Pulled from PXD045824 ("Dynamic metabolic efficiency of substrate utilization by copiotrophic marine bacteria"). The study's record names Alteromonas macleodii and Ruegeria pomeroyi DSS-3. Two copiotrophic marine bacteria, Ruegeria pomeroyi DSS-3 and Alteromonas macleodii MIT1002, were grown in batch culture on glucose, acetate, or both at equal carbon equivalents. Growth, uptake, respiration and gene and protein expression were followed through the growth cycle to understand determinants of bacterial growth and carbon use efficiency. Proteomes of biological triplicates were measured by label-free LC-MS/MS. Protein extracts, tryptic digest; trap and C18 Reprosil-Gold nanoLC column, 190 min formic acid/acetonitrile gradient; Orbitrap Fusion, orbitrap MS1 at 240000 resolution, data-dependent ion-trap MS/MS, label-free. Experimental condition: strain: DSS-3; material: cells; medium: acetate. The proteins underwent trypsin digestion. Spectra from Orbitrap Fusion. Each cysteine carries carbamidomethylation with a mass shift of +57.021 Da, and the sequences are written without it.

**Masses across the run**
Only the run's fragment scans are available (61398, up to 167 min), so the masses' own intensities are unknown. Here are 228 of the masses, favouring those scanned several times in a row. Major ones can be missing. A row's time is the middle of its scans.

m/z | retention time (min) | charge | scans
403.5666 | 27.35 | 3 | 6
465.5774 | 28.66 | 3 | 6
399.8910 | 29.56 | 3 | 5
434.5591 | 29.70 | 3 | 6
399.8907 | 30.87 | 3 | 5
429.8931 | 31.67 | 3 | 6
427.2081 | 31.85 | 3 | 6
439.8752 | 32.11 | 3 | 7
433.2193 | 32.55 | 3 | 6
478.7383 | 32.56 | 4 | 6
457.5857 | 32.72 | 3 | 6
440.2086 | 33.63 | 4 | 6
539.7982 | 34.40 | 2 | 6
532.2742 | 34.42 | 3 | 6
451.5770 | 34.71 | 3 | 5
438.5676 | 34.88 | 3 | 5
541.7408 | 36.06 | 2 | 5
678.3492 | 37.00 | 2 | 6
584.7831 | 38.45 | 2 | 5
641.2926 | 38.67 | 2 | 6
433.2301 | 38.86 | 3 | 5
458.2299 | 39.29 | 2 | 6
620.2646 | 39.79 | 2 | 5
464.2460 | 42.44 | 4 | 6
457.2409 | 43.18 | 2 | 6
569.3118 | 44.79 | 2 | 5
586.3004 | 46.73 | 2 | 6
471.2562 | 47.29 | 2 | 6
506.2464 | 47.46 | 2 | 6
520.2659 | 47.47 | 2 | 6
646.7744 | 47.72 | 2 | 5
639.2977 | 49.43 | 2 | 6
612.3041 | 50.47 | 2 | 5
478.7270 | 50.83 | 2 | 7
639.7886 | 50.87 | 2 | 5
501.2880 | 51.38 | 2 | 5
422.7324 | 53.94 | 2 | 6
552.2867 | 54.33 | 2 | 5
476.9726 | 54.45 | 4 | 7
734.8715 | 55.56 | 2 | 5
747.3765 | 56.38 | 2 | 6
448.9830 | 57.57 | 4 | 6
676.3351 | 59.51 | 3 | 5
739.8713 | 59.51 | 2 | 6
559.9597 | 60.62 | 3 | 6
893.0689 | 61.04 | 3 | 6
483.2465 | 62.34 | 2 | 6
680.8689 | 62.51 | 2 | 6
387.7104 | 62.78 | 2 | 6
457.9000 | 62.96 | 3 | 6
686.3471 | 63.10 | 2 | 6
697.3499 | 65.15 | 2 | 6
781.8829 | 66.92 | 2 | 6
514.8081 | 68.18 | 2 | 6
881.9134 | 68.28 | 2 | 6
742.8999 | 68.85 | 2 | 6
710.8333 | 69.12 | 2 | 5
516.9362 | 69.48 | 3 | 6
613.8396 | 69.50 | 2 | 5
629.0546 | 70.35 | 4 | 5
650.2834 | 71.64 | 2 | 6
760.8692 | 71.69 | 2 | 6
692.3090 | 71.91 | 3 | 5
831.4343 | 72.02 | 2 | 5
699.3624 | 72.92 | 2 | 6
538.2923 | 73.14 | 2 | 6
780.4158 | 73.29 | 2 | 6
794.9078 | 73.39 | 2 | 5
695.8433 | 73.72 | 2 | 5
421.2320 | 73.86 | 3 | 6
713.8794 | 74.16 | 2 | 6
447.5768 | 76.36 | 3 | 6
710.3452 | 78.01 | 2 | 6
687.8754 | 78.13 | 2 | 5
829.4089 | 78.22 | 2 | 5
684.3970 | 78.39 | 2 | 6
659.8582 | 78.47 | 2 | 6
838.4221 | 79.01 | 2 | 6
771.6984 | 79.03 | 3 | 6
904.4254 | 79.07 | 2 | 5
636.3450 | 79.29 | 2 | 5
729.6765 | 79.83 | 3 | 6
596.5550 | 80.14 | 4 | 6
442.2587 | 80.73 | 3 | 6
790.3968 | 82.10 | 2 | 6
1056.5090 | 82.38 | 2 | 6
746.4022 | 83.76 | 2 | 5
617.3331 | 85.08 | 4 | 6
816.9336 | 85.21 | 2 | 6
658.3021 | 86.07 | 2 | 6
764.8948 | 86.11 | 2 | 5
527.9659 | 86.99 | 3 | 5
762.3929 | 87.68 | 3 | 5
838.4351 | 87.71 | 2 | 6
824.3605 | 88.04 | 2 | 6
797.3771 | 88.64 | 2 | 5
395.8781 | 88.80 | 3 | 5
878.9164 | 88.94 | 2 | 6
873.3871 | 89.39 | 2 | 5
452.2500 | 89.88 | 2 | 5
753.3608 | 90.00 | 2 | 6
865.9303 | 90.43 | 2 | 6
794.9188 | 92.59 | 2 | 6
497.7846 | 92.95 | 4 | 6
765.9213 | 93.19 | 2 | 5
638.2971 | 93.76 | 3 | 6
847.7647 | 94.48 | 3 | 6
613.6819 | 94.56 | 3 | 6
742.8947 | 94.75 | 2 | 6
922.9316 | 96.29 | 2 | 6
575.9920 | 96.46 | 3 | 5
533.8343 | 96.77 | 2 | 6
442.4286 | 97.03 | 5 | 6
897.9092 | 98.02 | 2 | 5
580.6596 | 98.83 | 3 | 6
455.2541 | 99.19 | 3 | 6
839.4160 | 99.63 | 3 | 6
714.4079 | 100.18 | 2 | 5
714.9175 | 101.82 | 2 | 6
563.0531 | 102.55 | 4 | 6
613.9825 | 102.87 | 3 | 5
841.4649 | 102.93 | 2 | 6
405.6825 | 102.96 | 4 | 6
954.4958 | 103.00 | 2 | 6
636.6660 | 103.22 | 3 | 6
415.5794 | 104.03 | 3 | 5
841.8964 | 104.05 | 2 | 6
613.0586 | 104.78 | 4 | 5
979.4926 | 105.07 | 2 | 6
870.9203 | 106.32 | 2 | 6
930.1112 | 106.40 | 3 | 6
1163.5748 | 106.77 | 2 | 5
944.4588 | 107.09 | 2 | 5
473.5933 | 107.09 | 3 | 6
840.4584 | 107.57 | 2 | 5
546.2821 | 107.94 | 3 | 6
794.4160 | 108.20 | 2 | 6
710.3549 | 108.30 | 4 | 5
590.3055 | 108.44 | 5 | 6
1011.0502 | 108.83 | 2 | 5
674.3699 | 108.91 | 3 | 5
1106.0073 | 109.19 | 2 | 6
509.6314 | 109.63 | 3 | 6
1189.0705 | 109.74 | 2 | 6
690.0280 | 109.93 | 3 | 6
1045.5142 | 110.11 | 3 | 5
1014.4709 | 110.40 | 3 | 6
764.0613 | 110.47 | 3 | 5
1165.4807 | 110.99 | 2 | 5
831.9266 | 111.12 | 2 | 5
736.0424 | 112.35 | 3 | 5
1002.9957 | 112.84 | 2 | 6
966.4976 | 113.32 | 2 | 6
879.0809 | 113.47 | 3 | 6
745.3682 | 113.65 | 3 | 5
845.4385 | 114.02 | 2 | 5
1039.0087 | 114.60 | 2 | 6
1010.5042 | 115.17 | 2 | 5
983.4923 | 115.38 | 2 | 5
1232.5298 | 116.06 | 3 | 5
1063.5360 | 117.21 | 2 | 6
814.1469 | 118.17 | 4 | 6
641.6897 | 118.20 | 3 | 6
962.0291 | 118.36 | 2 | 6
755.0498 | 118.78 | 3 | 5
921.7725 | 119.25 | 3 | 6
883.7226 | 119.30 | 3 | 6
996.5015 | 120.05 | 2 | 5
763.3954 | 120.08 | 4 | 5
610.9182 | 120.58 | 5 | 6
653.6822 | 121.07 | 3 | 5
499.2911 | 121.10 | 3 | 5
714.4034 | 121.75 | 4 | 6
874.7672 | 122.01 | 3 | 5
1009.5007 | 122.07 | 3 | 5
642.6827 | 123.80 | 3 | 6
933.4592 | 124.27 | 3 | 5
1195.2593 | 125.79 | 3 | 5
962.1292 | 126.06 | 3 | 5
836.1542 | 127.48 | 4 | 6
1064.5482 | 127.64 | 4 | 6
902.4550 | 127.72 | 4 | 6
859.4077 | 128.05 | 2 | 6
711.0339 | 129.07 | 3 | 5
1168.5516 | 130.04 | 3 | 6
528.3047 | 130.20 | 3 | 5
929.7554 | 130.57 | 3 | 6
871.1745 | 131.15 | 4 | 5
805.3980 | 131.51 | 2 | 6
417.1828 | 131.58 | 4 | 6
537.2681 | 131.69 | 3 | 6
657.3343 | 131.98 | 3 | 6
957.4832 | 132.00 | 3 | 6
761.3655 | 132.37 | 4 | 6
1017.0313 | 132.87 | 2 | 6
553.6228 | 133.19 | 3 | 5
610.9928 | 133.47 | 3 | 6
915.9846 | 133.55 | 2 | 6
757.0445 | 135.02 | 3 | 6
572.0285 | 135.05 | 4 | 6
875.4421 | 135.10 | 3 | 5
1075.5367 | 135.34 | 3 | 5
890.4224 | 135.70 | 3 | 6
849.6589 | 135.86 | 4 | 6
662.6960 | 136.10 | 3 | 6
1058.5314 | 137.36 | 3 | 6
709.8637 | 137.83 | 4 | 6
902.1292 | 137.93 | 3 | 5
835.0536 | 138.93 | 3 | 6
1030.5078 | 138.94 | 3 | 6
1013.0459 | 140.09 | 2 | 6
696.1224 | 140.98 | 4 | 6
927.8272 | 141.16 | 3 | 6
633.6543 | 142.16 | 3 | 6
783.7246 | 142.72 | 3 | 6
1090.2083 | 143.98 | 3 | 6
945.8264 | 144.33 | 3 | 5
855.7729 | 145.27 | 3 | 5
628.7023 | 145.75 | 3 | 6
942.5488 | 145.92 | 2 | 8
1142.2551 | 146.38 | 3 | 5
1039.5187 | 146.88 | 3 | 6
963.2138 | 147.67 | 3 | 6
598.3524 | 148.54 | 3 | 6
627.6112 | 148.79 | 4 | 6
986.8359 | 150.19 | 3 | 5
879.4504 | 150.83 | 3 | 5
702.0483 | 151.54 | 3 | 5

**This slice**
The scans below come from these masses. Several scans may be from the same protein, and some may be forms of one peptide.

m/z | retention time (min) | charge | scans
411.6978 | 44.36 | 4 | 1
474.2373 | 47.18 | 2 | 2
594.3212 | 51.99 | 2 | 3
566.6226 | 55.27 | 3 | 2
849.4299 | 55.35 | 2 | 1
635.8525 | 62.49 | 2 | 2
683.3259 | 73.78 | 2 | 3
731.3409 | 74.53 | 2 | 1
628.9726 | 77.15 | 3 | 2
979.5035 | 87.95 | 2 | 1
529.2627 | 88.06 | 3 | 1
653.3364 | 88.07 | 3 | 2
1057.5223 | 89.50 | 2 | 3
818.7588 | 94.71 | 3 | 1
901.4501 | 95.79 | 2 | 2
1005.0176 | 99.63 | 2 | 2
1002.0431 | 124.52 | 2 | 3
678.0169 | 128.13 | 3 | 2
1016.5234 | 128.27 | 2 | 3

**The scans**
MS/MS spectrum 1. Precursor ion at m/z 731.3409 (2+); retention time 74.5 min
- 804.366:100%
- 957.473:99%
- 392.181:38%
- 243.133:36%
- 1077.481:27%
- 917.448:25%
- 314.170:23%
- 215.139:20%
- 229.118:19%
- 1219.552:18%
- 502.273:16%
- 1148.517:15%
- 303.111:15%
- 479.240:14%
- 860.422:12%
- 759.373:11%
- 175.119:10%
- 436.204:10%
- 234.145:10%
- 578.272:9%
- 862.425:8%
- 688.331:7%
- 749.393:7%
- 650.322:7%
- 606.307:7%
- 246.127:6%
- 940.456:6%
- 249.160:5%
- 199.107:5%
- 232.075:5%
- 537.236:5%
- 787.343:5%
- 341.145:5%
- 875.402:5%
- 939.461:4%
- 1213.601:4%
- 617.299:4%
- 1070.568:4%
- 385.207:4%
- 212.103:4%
Peaks accounted for:
175.119 → y1 +R
578.272 → y5
804.366 → y7 +PE
917.448 → y8 +L
1077.481 → y9 +C
1148.517 → y10 +A
1219.552 → y11 +A
243.133 → b2 +LE
314.170 → b3 +A
385.207 → b4 +A
787.343 → y7-NH3
215.139 → a2
232.075 → int(AC)
303.111 → int(AAC)
341.145 → int(PEN)
Top candidate: LEAACLPENMASR (0.99)
Looks chimeric with: LDYLPTAADQQAR (2+), giving b2 229.118, b3 392.181, y4 502.273, y5 617.299, y6 688.331, y7 759.373, y8 860.422, y9 957.473

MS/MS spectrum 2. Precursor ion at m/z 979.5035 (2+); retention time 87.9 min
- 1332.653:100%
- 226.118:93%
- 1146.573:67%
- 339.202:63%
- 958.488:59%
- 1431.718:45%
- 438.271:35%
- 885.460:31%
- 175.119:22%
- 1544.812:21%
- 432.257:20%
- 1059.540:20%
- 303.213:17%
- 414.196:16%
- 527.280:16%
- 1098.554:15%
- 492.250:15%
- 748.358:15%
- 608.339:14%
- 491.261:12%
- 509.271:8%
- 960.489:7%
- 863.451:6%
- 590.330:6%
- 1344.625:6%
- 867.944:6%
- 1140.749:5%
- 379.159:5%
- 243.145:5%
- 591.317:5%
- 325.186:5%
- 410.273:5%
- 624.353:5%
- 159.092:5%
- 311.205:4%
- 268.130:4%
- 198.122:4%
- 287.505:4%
Peaks accounted for:
175.119 → y1 +R
303.213 → y2 +K
432.257 → y3 +E
748.358 → y7
958.488 → y9 +PI
1059.540 → y10 +T
1146.573 → y11 +S
1332.653 → y12 +W
1431.718 → y13 +V
1544.812 → y14 +L
885.460 → y16^2+ +PQ
414.196 → b4
527.280 → b5 +L
268.130 → b3-H2O
509.271 → b5-H2O
608.339 → b6-H2O
198.122 → int(PQ-CO)
226.118 → int(PQ)
339.202 → int(PQL)
438.271 → int(PQLV)
624.353 → int(PQLVW)
159.092 → W immonium
Top candidate: STPQLVWSTPIGSGDEKR (0.99)

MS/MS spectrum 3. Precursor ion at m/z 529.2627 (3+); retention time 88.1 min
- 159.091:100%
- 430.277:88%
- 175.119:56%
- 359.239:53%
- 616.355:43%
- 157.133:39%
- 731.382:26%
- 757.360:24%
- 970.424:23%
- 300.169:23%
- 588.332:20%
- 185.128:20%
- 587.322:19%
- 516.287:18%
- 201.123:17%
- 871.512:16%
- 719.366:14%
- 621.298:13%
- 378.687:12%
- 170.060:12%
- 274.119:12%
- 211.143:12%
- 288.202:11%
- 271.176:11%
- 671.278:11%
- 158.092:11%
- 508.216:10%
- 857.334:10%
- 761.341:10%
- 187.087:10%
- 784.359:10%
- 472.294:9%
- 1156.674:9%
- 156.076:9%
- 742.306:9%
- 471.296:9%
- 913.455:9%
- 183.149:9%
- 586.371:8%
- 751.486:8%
Peaks accounted for:
175.119 → y1 +R
288.202 → y2 +L
359.239 → y3 +A
430.277 → y4 +A
616.355 → y5 +W
731.382 → y6 +D
211.143 → b2 +LP
621.298 → b6
784.359 → b7 +Y
970.424 → b9 +AD
158.092 → y1-NH3
271.176 → y2-NH3
300.169 → y5-NH3^2+
183.149 → a2
157.133 → int(AL-CO)
185.128 → int(AL)
508.216 → int(PAHSD)
671.278 → int(PAHSDY)
159.091 → W immonium
Top candidate: LPAHSDYADWAALR (0.99)

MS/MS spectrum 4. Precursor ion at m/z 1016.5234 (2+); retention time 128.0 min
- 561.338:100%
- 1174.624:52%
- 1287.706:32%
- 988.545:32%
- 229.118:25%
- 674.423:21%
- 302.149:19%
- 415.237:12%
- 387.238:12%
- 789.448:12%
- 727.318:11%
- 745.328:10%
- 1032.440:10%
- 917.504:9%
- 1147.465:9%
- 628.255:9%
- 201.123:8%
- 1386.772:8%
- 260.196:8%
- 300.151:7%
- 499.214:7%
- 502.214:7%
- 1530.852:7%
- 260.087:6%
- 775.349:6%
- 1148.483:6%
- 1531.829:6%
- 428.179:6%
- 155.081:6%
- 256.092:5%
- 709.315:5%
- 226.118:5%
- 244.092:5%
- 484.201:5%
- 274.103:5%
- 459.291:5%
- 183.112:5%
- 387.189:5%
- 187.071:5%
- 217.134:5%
Peaks accounted for:
260.196 → y2 +IK
561.338 → y5 +PGF
674.423 → y6 +L
789.448 → y7 +D
917.504 → y8 +Q
988.545 → y9 +A
1174.624 → y10 +W
1287.706 → y11 +I
1386.772 → y12 +V
229.118 → b2 +LD
300.151 → b3 +A
387.189 → b4 +S
502.214 → b5 +D
745.328 → b8 +GSV
484.201 → b5-H2O
628.255 → b7-H2O
727.318 → b8-H2O
201.123 → a2
155.081 → int(PG)
187.071 → int(DA)
244.092 → int(QD)
256.092 → int(DAS-H2O)
260.087 → int(SDG)
274.103 → int(DAS)
302.149 → int(PGF)
Top candidate: LDASDGSVIWAQDLPGFIK (0.99)

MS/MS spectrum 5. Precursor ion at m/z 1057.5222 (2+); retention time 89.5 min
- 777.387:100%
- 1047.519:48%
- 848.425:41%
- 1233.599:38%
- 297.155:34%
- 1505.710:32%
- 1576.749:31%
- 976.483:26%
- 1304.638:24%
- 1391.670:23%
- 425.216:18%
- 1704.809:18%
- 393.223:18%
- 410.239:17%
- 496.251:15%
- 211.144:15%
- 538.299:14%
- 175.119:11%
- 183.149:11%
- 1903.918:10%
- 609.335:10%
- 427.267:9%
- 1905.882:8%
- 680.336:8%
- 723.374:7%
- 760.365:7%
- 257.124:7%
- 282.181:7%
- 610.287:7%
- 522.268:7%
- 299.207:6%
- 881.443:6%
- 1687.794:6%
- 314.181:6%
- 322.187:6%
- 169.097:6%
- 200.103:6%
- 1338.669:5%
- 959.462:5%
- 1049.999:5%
Peaks accounted for:
175.119 → y1 +R
322.187 → y2 +F
393.223 → y3 +A
522.268 → y4 +E
680.336 → y6 +GT
777.387 → y7 +P
848.425 → y8 +A
976.483 → y9 +Q
1047.519 → y10 +A
1233.599 → y11 +W
1304.638 → y12 +A
1391.670 → y13 +S
1505.710 → y14 +N
1576.749 → y15 +A
1704.809 → y16 +Q
1903.918 → y18 +AQ
211.144 → b2 +LP
282.181 → b3 +A
410.239 → b4 +Q
538.299 → b5 +Q
609.335 → b6 +A
723.374 → b7 +N
881.443 → b9 +SA
760.365 → y7-NH3
959.462 → y9-NH3
1687.794 → y16-NH3
183.149 → a2
169.097 → int(PA)
200.103 → int(AQ)
257.124 → int(QQ)
297.155 → int(PAQ)
425.216 → int(PAQQ)
496.251 → int(PAQQA)
Top candidate: LPAQQANSAWAQAPGTEAFR (0.99)

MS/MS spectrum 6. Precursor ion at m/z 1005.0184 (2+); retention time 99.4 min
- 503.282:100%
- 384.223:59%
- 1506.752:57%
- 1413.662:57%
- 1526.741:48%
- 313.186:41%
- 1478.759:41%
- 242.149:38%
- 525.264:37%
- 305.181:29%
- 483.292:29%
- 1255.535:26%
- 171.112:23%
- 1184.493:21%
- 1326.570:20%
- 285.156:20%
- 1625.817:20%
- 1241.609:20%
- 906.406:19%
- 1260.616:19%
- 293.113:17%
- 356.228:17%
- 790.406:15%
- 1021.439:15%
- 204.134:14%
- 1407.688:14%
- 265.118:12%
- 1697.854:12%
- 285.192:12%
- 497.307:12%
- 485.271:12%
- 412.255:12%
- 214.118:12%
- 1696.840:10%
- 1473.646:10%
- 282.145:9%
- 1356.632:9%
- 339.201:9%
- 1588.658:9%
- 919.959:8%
Peaks accounted for: no assignments
Top candidate: unidentified

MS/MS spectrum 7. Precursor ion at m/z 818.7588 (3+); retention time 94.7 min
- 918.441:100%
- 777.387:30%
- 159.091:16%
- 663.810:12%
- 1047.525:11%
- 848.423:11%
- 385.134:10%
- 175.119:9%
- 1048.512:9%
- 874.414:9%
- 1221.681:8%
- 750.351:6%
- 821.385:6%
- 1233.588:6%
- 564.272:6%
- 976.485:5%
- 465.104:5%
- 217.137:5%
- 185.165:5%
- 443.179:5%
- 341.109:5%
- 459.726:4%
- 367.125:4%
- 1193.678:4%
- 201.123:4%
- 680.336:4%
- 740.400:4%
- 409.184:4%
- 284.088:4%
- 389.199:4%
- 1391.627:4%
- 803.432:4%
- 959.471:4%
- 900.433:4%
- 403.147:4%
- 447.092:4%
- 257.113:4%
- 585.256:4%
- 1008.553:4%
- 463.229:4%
Compared with scan 5, this peptide measures about 340.22 Da heavier. The peaks in common include scan 5's y1, y6, y7, y8, y9, y10 and y11. Shifted by that mass: scan 5's b9 to 1221.681 (b12 here).
Peaks accounted for:
175.119 → y1 +R
680.336 → y6
777.387 → y7 +P
389.199 → y7^2+
848.423 → y8 +A
976.485 → y9 +Q
1047.525 → y10 +A
1233.588 → y11 +W
1221.681 → b12
959.471 → y9-NH3
1048.512 → y20-H2O^2+
1193.678 → a12
159.091 → W immonium
Top candidate: AIRLPAQQANSAWAQAPGTEAFR (0.90)

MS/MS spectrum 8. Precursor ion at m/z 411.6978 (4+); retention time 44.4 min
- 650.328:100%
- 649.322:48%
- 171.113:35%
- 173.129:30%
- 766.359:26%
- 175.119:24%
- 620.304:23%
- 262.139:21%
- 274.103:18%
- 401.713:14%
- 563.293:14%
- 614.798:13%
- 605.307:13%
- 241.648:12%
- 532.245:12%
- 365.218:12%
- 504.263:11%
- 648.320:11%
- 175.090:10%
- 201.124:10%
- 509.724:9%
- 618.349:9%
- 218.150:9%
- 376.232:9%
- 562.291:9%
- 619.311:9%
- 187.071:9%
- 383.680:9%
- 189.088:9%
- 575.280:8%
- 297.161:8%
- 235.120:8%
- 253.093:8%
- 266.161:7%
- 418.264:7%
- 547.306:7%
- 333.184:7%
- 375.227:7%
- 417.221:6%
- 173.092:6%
Peaks accounted for: no assignments
Top candidate: not identified

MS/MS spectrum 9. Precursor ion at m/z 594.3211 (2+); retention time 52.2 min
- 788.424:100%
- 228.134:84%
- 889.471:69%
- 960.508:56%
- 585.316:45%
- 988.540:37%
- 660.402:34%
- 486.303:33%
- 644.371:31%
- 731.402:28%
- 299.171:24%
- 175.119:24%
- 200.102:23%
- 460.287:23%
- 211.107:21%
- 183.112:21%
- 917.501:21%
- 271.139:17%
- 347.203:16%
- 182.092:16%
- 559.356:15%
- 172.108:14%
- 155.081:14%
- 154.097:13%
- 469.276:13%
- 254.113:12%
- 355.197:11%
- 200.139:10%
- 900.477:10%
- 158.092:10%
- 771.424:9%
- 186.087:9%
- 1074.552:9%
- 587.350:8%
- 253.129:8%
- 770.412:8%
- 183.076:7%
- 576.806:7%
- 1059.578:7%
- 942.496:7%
Peaks accounted for:
175.119 → y1 +R
486.303 → y4 +PTI
587.350 → y5 +T
644.371 → y6 +G
731.402 → y7 +S
788.424 → y8 +G
889.471 → y9 +T
960.508 → y10 +A
1074.552 → y11 +N
228.134 → b2 +LN
299.171 → b3 +A
158.092 → y1-NH3
469.276 → y4-NH3
770.412 → y8-H2O
942.496 → y10-H2O
211.107 → b2-NH3
200.139 → a2
585.316 → p-H2O^2+
186.087 → int(NA)
Top candidate: LNATGSGTPTIR (0.99)
Looks chimeric with: QAAQETVLATR (2+), giving b2 200.102, b3 271.139, y3 347.203, y4 460.287, y5 559.356, y6 660.402, y8 917.501, y9 988.540, y10 1059.578

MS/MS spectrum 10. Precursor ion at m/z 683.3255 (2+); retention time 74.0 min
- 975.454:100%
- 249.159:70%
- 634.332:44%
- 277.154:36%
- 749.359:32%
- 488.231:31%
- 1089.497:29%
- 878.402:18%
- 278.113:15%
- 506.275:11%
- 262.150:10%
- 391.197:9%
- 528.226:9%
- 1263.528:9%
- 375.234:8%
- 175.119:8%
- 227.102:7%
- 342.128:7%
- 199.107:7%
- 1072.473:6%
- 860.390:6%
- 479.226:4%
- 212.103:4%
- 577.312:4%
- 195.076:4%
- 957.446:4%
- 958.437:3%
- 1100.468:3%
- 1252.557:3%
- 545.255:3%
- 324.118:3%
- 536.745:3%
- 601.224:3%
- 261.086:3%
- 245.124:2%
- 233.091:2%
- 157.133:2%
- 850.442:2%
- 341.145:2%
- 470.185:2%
Peaks accounted for:
175.119 → y1 +R
262.150 → y2 +S
375.234 → y3 +I
506.275 → y4 +M
577.312 → y5 +A
634.332 → y6 +G
749.359 → y7 +D
878.402 → y8 +E
975.454 → y9 +P
488.231 → y9^2+
1089.497 → y10 +N
545.255 → y10^2+
1252.557 → y11 +Y
277.154 → b2 +LY
391.197 → b3 +N
245.124 → y2-NH3
957.446 → y9-H2O
479.226 → y9-H2O^2+
1072.473 → y10-NH3
249.159 → a2
199.107 → int(PE-CO)
212.103 → int(NP)
227.102 → int(PE)
278.113 → int(YN)
324.118 → int(PED-H2O)
341.145 → int(NPE)
342.128 → int(PED)
470.185 → int(PEDGA)
601.224 → int(PEDGAM)
Top candidate: LYNPEDGAMISR (0.99)

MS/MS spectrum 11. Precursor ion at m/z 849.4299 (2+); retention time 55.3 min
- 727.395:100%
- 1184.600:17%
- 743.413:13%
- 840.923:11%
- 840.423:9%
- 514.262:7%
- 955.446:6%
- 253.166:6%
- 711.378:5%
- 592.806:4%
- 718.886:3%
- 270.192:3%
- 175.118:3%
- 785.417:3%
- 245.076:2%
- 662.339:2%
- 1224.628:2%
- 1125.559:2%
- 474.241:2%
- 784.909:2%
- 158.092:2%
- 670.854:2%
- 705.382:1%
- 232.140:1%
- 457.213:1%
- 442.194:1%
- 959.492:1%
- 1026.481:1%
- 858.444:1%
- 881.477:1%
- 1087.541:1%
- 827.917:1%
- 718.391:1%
Peaks accounted for:
175.118 → y1 +R
232.140 → y2 +G
474.241 → y4 +NQ
743.413 → y7 +AVV
858.444 → y8 +D
959.492 → y9 +T
1087.541 → y11 +GA
1184.600 → y12 +P
592.806 → y12^2+
670.854 → y13^2+ +R
727.395 → y14^2+ +I
784.909 → y15^2+ +D
245.076 → b2 +ED
514.262 → b4 +IR
840.423 → b8
955.446 → b9 +D
1026.481 → b10 +A
1125.559 → b11 +V
1224.628 → b12 +V
158.092 → y1-NH3
457.213 → y4-NH3
662.339 → y13-NH3^2+
718.391 → y14-H2O^2+
718.886 → y14-NH3^2+
840.923 → p-NH3^2+
270.192 → int(IR)
442.194 → int(PGATD)
785.417 → y15^2+ M+1
Top candidate: EDIRPGATDAVVNQGR (0.99)

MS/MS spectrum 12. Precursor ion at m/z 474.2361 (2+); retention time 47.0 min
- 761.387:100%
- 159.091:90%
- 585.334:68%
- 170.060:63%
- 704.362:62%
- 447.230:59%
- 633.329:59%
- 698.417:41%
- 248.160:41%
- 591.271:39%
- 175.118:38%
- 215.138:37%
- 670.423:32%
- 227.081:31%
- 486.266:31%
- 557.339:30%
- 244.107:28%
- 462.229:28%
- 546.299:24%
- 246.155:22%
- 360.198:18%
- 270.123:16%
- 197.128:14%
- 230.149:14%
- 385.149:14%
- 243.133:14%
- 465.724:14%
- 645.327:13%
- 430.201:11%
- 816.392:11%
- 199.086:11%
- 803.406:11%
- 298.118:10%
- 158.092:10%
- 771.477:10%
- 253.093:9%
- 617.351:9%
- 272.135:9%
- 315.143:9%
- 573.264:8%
Peaks accounted for:
175.118 → y1 +R
360.198 → y3 +GQ
447.230 → y4 +S
546.299 → y5 +V
633.329 → y6 +S
704.362 → y7 +A
761.387 → y8 +G
244.107 → b2 +WG
315.143 → b3 +A
158.092 → y1-NH3
430.201 → y4-NH3
465.724 → p-NH3^2+
159.091 → W immonium
Top candidate: WGASVSGQR (0.99)

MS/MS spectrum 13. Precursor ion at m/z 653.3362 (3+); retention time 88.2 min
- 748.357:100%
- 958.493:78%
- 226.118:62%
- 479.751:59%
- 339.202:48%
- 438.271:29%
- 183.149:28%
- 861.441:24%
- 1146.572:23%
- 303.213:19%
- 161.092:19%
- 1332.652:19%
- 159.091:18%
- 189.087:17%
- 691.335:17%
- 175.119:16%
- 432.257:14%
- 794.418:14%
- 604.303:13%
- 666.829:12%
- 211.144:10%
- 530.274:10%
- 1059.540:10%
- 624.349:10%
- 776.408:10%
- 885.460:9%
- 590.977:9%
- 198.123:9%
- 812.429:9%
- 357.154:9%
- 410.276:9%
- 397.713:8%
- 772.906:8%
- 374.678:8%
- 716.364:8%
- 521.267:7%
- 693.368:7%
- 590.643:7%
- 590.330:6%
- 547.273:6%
Same neutral mass as scan 2, in a different charge state and at about the same time. Recurring here: scan 2's y2, y3, y7, y9, y10, y11, y12 and y16^2+.
Peaks accounted for:
175.119 → y1 +R
303.213 → y2 +K
432.257 → y3 +E
604.303 → y5 +GD
691.335 → y6 +S
748.357 → y7 +G
374.678 → y7^2+
861.441 → y8 +I
958.493 → y9 +P
479.751 → y9^2+
1059.540 → y10 +T
530.274 → y10^2+
1146.572 → y11 +S
1332.652 → y12 +W
666.829 → y12^2+
716.364 → y13^2+ +V
772.906 → y14^2+ +L
885.460 → y16^2+ +PQ
590.643 → y16^3+
189.087 → b2 +ST
812.429 → b7
521.267 → y10-H2O^2+
794.418 → b7-H2O
161.092 → a2
183.149 → int(PI-CO)
198.123 → int(PQ-CO)
211.144 → int(PI)
226.118 → int(PQ)
339.202 → int(PQL)
438.271 → int(PQLV)
624.349 → int(PQLVW)
159.091 → W immonium
590.977 → y16^3+ M+1
Top candidate: STPQLVWSTPIGSGDEKR (0.99)

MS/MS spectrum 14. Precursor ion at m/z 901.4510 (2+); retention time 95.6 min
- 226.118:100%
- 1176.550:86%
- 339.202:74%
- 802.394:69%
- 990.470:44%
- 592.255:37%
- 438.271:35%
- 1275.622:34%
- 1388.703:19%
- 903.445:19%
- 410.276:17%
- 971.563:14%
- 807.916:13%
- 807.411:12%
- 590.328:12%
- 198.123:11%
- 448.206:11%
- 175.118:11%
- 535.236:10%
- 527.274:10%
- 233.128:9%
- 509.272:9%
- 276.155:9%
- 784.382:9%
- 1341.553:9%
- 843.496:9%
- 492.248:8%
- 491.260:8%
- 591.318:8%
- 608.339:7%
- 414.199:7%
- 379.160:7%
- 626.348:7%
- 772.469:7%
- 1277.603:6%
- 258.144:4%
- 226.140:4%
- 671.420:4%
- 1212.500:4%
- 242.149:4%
Compared with scan 13, this peptide measures about 156.10 Da lighter. Moved by the same mass: scan 13's y3 to 276.155 (y2 here), y5 to 448.206 (y4 here), y6 to 535.236 (y5 here), y7 to 592.255 (y6 here), y9 to 802.394 (y8 here).
Peaks accounted for:
276.155 → y2 +EK
448.206 → y4 +GD
535.236 → y5 +S
592.255 → y6 +G
802.394 → y8 +PI
903.445 → y9 +T
990.470 → y10 +S
1176.550 → y11 +W
1275.622 → y12 +V
1388.703 → y13 +L
807.411 → y15^2+ +PQ
414.199 → b4
626.348 → b6 +LV
784.382 → y8-H2O
509.272 → b5-H2O
608.339 → b6-H2O
258.144 → a3
198.123 → int(PQ-CO)
226.118 → int(PQ)
242.149 → int(QL)
339.202 → int(PQL)
438.271 → int(PQLV)
807.916 → y15^2+ M+1
Top candidate: STPQLVWSTPIGSGDEK (0.99)

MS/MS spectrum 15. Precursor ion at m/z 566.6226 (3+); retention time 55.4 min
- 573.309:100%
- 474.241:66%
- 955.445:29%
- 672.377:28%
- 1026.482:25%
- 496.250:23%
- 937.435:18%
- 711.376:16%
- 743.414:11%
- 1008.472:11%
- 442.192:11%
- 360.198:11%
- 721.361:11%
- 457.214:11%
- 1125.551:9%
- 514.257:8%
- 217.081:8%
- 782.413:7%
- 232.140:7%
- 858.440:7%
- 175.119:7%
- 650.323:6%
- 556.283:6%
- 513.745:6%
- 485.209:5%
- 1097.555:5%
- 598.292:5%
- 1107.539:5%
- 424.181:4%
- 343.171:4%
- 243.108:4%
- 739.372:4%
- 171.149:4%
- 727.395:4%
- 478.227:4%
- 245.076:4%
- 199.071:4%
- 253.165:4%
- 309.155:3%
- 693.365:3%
Same neutral mass as scan 11, at another charge and at about the same time. Shared peaks include that scan's b10, b11, y1, y2, y4, y7, y8 and y14^2+.
Peaks accounted for:
175.119 → y1 +R
232.140 → y2 +G
360.198 → y3 +Q
474.241 → y4 +N
573.309 → y5 +V
672.377 → y6 +V
743.414 → y7 +A
858.440 → y8 +D
727.395 → y14^2+
245.076 → b2 +ED
514.257 → b4 +IR
739.372 → b7 +PGA
955.445 → b9 +TD
478.227 → b9^2+
1026.482 → b10 +A
513.745 → b10^2+
1125.551 → b11 +V
343.171 → y3-NH3
457.214 → y4-NH3
556.283 → y5-NH3
496.250 → b4-H2O
650.323 → b6-H2O
721.361 → b7-H2O
937.435 → b9-H2O
1008.472 → b10-H2O
1107.539 → b11-H2O
217.081 → a2
711.376 → a7
1097.555 → a11
243.108 → int(NQ)
442.192 → int(PGATD)
Top candidate: EDIRPGATDAVVNQGR (0.99)

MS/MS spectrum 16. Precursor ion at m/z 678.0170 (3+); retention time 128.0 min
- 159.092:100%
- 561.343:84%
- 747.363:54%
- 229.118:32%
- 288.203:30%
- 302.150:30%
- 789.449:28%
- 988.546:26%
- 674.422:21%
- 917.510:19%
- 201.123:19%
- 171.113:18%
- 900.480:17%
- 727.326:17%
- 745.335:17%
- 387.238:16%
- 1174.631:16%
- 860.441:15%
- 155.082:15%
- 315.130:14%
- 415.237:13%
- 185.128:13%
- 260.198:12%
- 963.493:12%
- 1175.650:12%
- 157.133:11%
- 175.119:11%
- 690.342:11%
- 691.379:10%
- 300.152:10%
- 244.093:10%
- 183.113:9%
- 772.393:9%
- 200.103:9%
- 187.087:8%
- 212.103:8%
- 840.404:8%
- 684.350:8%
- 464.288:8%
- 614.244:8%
Same neutral mass as scan 4, in a different charge state and at about the same time. The peaks in common include that scan's b8, y2, y5, y6, y7, y8, y9 and y10.
Peaks accounted for:
260.198 → y2 +IK
464.288 → y4 +GF
561.343 → y5 +P
674.422 → y6 +L
789.449 → y7 +D
917.510 → y8 +Q
988.546 → y9 +A
1174.631 → y10 +W
229.118 → b2 +LD
300.152 → b3 +A
745.335 → b8
900.480 → y8-NH3
727.326 → b8-H2O
840.404 → b9-H2O
201.123 → a2
155.082 → int(PG)
200.103 → int(AQ)
244.093 → int(QD)
302.150 → int(PGF)
315.130 → int(AQD)
415.237 → int(LPGF)
159.092 → W immonium
Top candidate: LDASDGSVIWAQDLPGFIK (0.99)

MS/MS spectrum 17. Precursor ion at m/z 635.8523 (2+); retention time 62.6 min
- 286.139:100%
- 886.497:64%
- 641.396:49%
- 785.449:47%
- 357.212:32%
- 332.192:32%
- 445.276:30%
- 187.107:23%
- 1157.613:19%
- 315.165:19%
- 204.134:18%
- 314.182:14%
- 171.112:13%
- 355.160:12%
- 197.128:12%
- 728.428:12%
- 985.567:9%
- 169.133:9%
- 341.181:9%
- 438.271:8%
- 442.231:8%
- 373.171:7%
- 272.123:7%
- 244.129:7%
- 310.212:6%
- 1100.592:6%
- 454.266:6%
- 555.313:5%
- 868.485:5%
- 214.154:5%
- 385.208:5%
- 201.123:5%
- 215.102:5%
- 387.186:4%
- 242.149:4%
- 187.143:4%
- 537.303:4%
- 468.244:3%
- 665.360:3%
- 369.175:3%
Peaks accounted for:
204.134 → y2 +GK
332.192 → y3 +Q
445.276 → y4 +I
641.396 → y6 +PV
728.428 → y7 +S
785.449 → y8 +G
886.497 → y9 +T
985.567 → y10 +V
1100.592 → y11 +D
1157.613 → y12 +G
171.112 → b2 +IG
286.139 → b3 +D
385.208 → b4 +V
187.107 → y2-NH3
314.182 → y3-H2O
315.165 → y3-NH3
868.485 → y9-H2O
468.244 → b5-H2O
357.212 → a4
169.133 → int(PV-CO)
197.128 → int(PV)
201.123 → int(VT)
214.154 → int(IQ-CO)
215.102 → int(DV)
242.149 → int(IQ)
272.123 → int(GDV)
310.212 → int(PVI)
341.181 → int(GSPV)
373.171 → int(GDVT)
438.271 → int(PVIQ)
Top candidate: IGDVTGSPVIQGK (0.99)

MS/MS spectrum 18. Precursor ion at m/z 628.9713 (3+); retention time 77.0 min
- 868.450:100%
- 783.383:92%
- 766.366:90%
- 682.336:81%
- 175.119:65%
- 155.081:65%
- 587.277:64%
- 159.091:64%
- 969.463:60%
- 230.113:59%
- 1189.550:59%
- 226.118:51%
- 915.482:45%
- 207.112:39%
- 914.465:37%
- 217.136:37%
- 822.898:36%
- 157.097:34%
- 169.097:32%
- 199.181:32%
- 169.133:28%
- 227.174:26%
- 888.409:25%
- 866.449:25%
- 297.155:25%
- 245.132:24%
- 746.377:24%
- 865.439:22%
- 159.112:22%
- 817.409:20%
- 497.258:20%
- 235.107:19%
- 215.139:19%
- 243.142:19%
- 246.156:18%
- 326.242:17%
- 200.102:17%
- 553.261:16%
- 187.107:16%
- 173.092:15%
Peaks accounted for:
175.119 → y1 +R
246.156 → y2 +A
497.258 → y4 +NH
682.336 → y6 +GQ
783.383 → y7 +T
969.463 → y8 +W
1189.550 → y10 +GY
766.366 → y14^2+
155.081 → b2 +GP
226.118 → b3 +A
169.097 → int(PA)
200.102 → int(AQ)
215.139 → int(TL)
230.113 → int(AGT)
297.155 → int(PAQ)
159.091 → W immonium
Top candidate: GPAQAGTLGYWTGQNHAR (0.99)
Looks chimeric with: LIVIQGDTEPASVEQQR (3+), giving b2 227.174, b3 326.242, y6 746.377, y7 817.409, y8 914.465

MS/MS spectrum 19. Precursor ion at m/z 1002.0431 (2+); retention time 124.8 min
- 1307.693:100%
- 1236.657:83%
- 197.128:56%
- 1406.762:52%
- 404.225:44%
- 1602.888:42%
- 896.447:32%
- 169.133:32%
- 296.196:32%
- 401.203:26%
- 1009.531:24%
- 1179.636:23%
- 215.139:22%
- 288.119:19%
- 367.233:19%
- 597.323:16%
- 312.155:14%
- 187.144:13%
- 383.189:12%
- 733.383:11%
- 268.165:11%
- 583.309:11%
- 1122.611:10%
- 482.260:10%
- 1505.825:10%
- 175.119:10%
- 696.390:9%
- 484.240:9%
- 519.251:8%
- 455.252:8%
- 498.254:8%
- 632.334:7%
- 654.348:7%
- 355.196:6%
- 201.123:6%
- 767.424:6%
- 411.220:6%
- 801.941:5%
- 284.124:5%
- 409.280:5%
Peaks accounted for:
175.119 → y1 +R
404.225 → y4 +SAA
519.251 → y5 +D
632.334 → y6 +L
733.383 → y7 +T
896.447 → y8 +Y
1009.531 → y9 +I
1122.611 → y10 +L
1179.636 → y11 +G
1236.657 → y12 +G
1307.693 → y13 +A
654.348 → y13^2+
1406.762 → y14 +V
1505.825 → y15 +V
1602.888 → y16 +P
801.941 → y16^2+
215.139 → b2 +IT
401.203 → b4 +AD
498.254 → b5 +P
597.323 → b6 +V
696.390 → b7 +V
767.424 → b8 +A
197.128 → b2-H2O
268.165 → b3-H2O
383.189 → b4-H2O
187.144 → a2
284.124 → int(ADP)
288.119 → int(TAD)
296.196 → int(PVV)
312.155 → int(DPV)
367.233 → int(PVVA)
411.220 → int(DPVV)
Top candidate: ITADPVVAGGLIYTLDSAAR (0.99)

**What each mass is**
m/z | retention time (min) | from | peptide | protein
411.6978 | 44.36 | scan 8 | unknown | -
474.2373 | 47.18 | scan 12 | WGASVSGQR | PQQ enzyme repeat family protein (Q5LR03)
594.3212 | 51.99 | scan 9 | LNATGSGTPTIR | PQQ enzyme repeat family protein (Q5LR03)
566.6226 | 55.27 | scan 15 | EDIRPGATDAVVNQGR | PQQ enzyme repeat family protein (Q5LR03)
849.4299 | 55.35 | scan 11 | EDIRPGATDAVVNQGR | PQQ enzyme repeat family protein (Q5LR03)
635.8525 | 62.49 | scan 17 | IGDVTGSPVIQGK | PQQ enzyme repeat family protein (Q5LR03)
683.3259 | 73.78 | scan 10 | LYNPEDGAMISR | PQQ enzyme repeat family protein (Q5LR03)
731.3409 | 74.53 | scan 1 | LEAACLPENMASR | Ribosomal-protein-alanine acetyltransferase, putative (Q5LNY4)
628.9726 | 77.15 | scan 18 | GPAQAGTLGYWTGQNHAR | Ribosomal-protein-alanine acetyltransferase, putative (Q5LNY4)
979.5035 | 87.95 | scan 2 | STPQLVWSTPIGSGDEKR | PQQ enzyme repeat family protein (Q5LR03)
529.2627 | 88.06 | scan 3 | LPAHSDYADWAALR | Ribosomal-protein-alanine acetyltransferase, putative (Q5LNY4)
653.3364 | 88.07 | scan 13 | STPQLVWSTPIGSGDEKR | PQQ enzyme repeat family protein (Q5LR03)
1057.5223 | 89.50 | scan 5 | LPAQQANSAWAQAPGTEAFR | PQQ enzyme repeat family protein (Q5LR03)
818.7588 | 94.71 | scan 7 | AIRLPAQQANSAWAQAPGTEAFR | PQQ enzyme repeat family protein (Q5LR03)
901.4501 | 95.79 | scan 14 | STPQLVWSTPIGSGDEK | PQQ enzyme repeat family protein (Q5LR03)
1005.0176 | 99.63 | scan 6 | unknown | -
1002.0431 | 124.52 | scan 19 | ITADPVVAGGLIYTLDSAAR | PQQ enzyme repeat family protein (Q5LR03)
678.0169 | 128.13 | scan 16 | LDASDGSVIWAQDLPGFIK | PQQ enzyme repeat family protein (Q5LR03)
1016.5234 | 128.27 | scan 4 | LDASDGSVIWAQDLPGFIK | PQQ enzyme repeat family protein (Q5LR03)

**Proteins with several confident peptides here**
- Scans 1, 3 and 18: 3 peptides of Ribosomal-protein-alanine acetyltransferase, putative (SPO3069, Q5LNY4). These scans cover residues 19-32, 97-114 and 138-150 of its 194 residues.
- Scans 2, 4, 5, 7, 9, 10, 11, 12, 13, 14, 15, 16, 17 and 19: 11 peptides of PQQ enzyme repeat family protein (SPO2329, Q5LR03). These scans cover residues 23-61, 69-86, 89-108, 171-182, 252-260, 268-280, 332-350 and 383-394 of its 425 residues.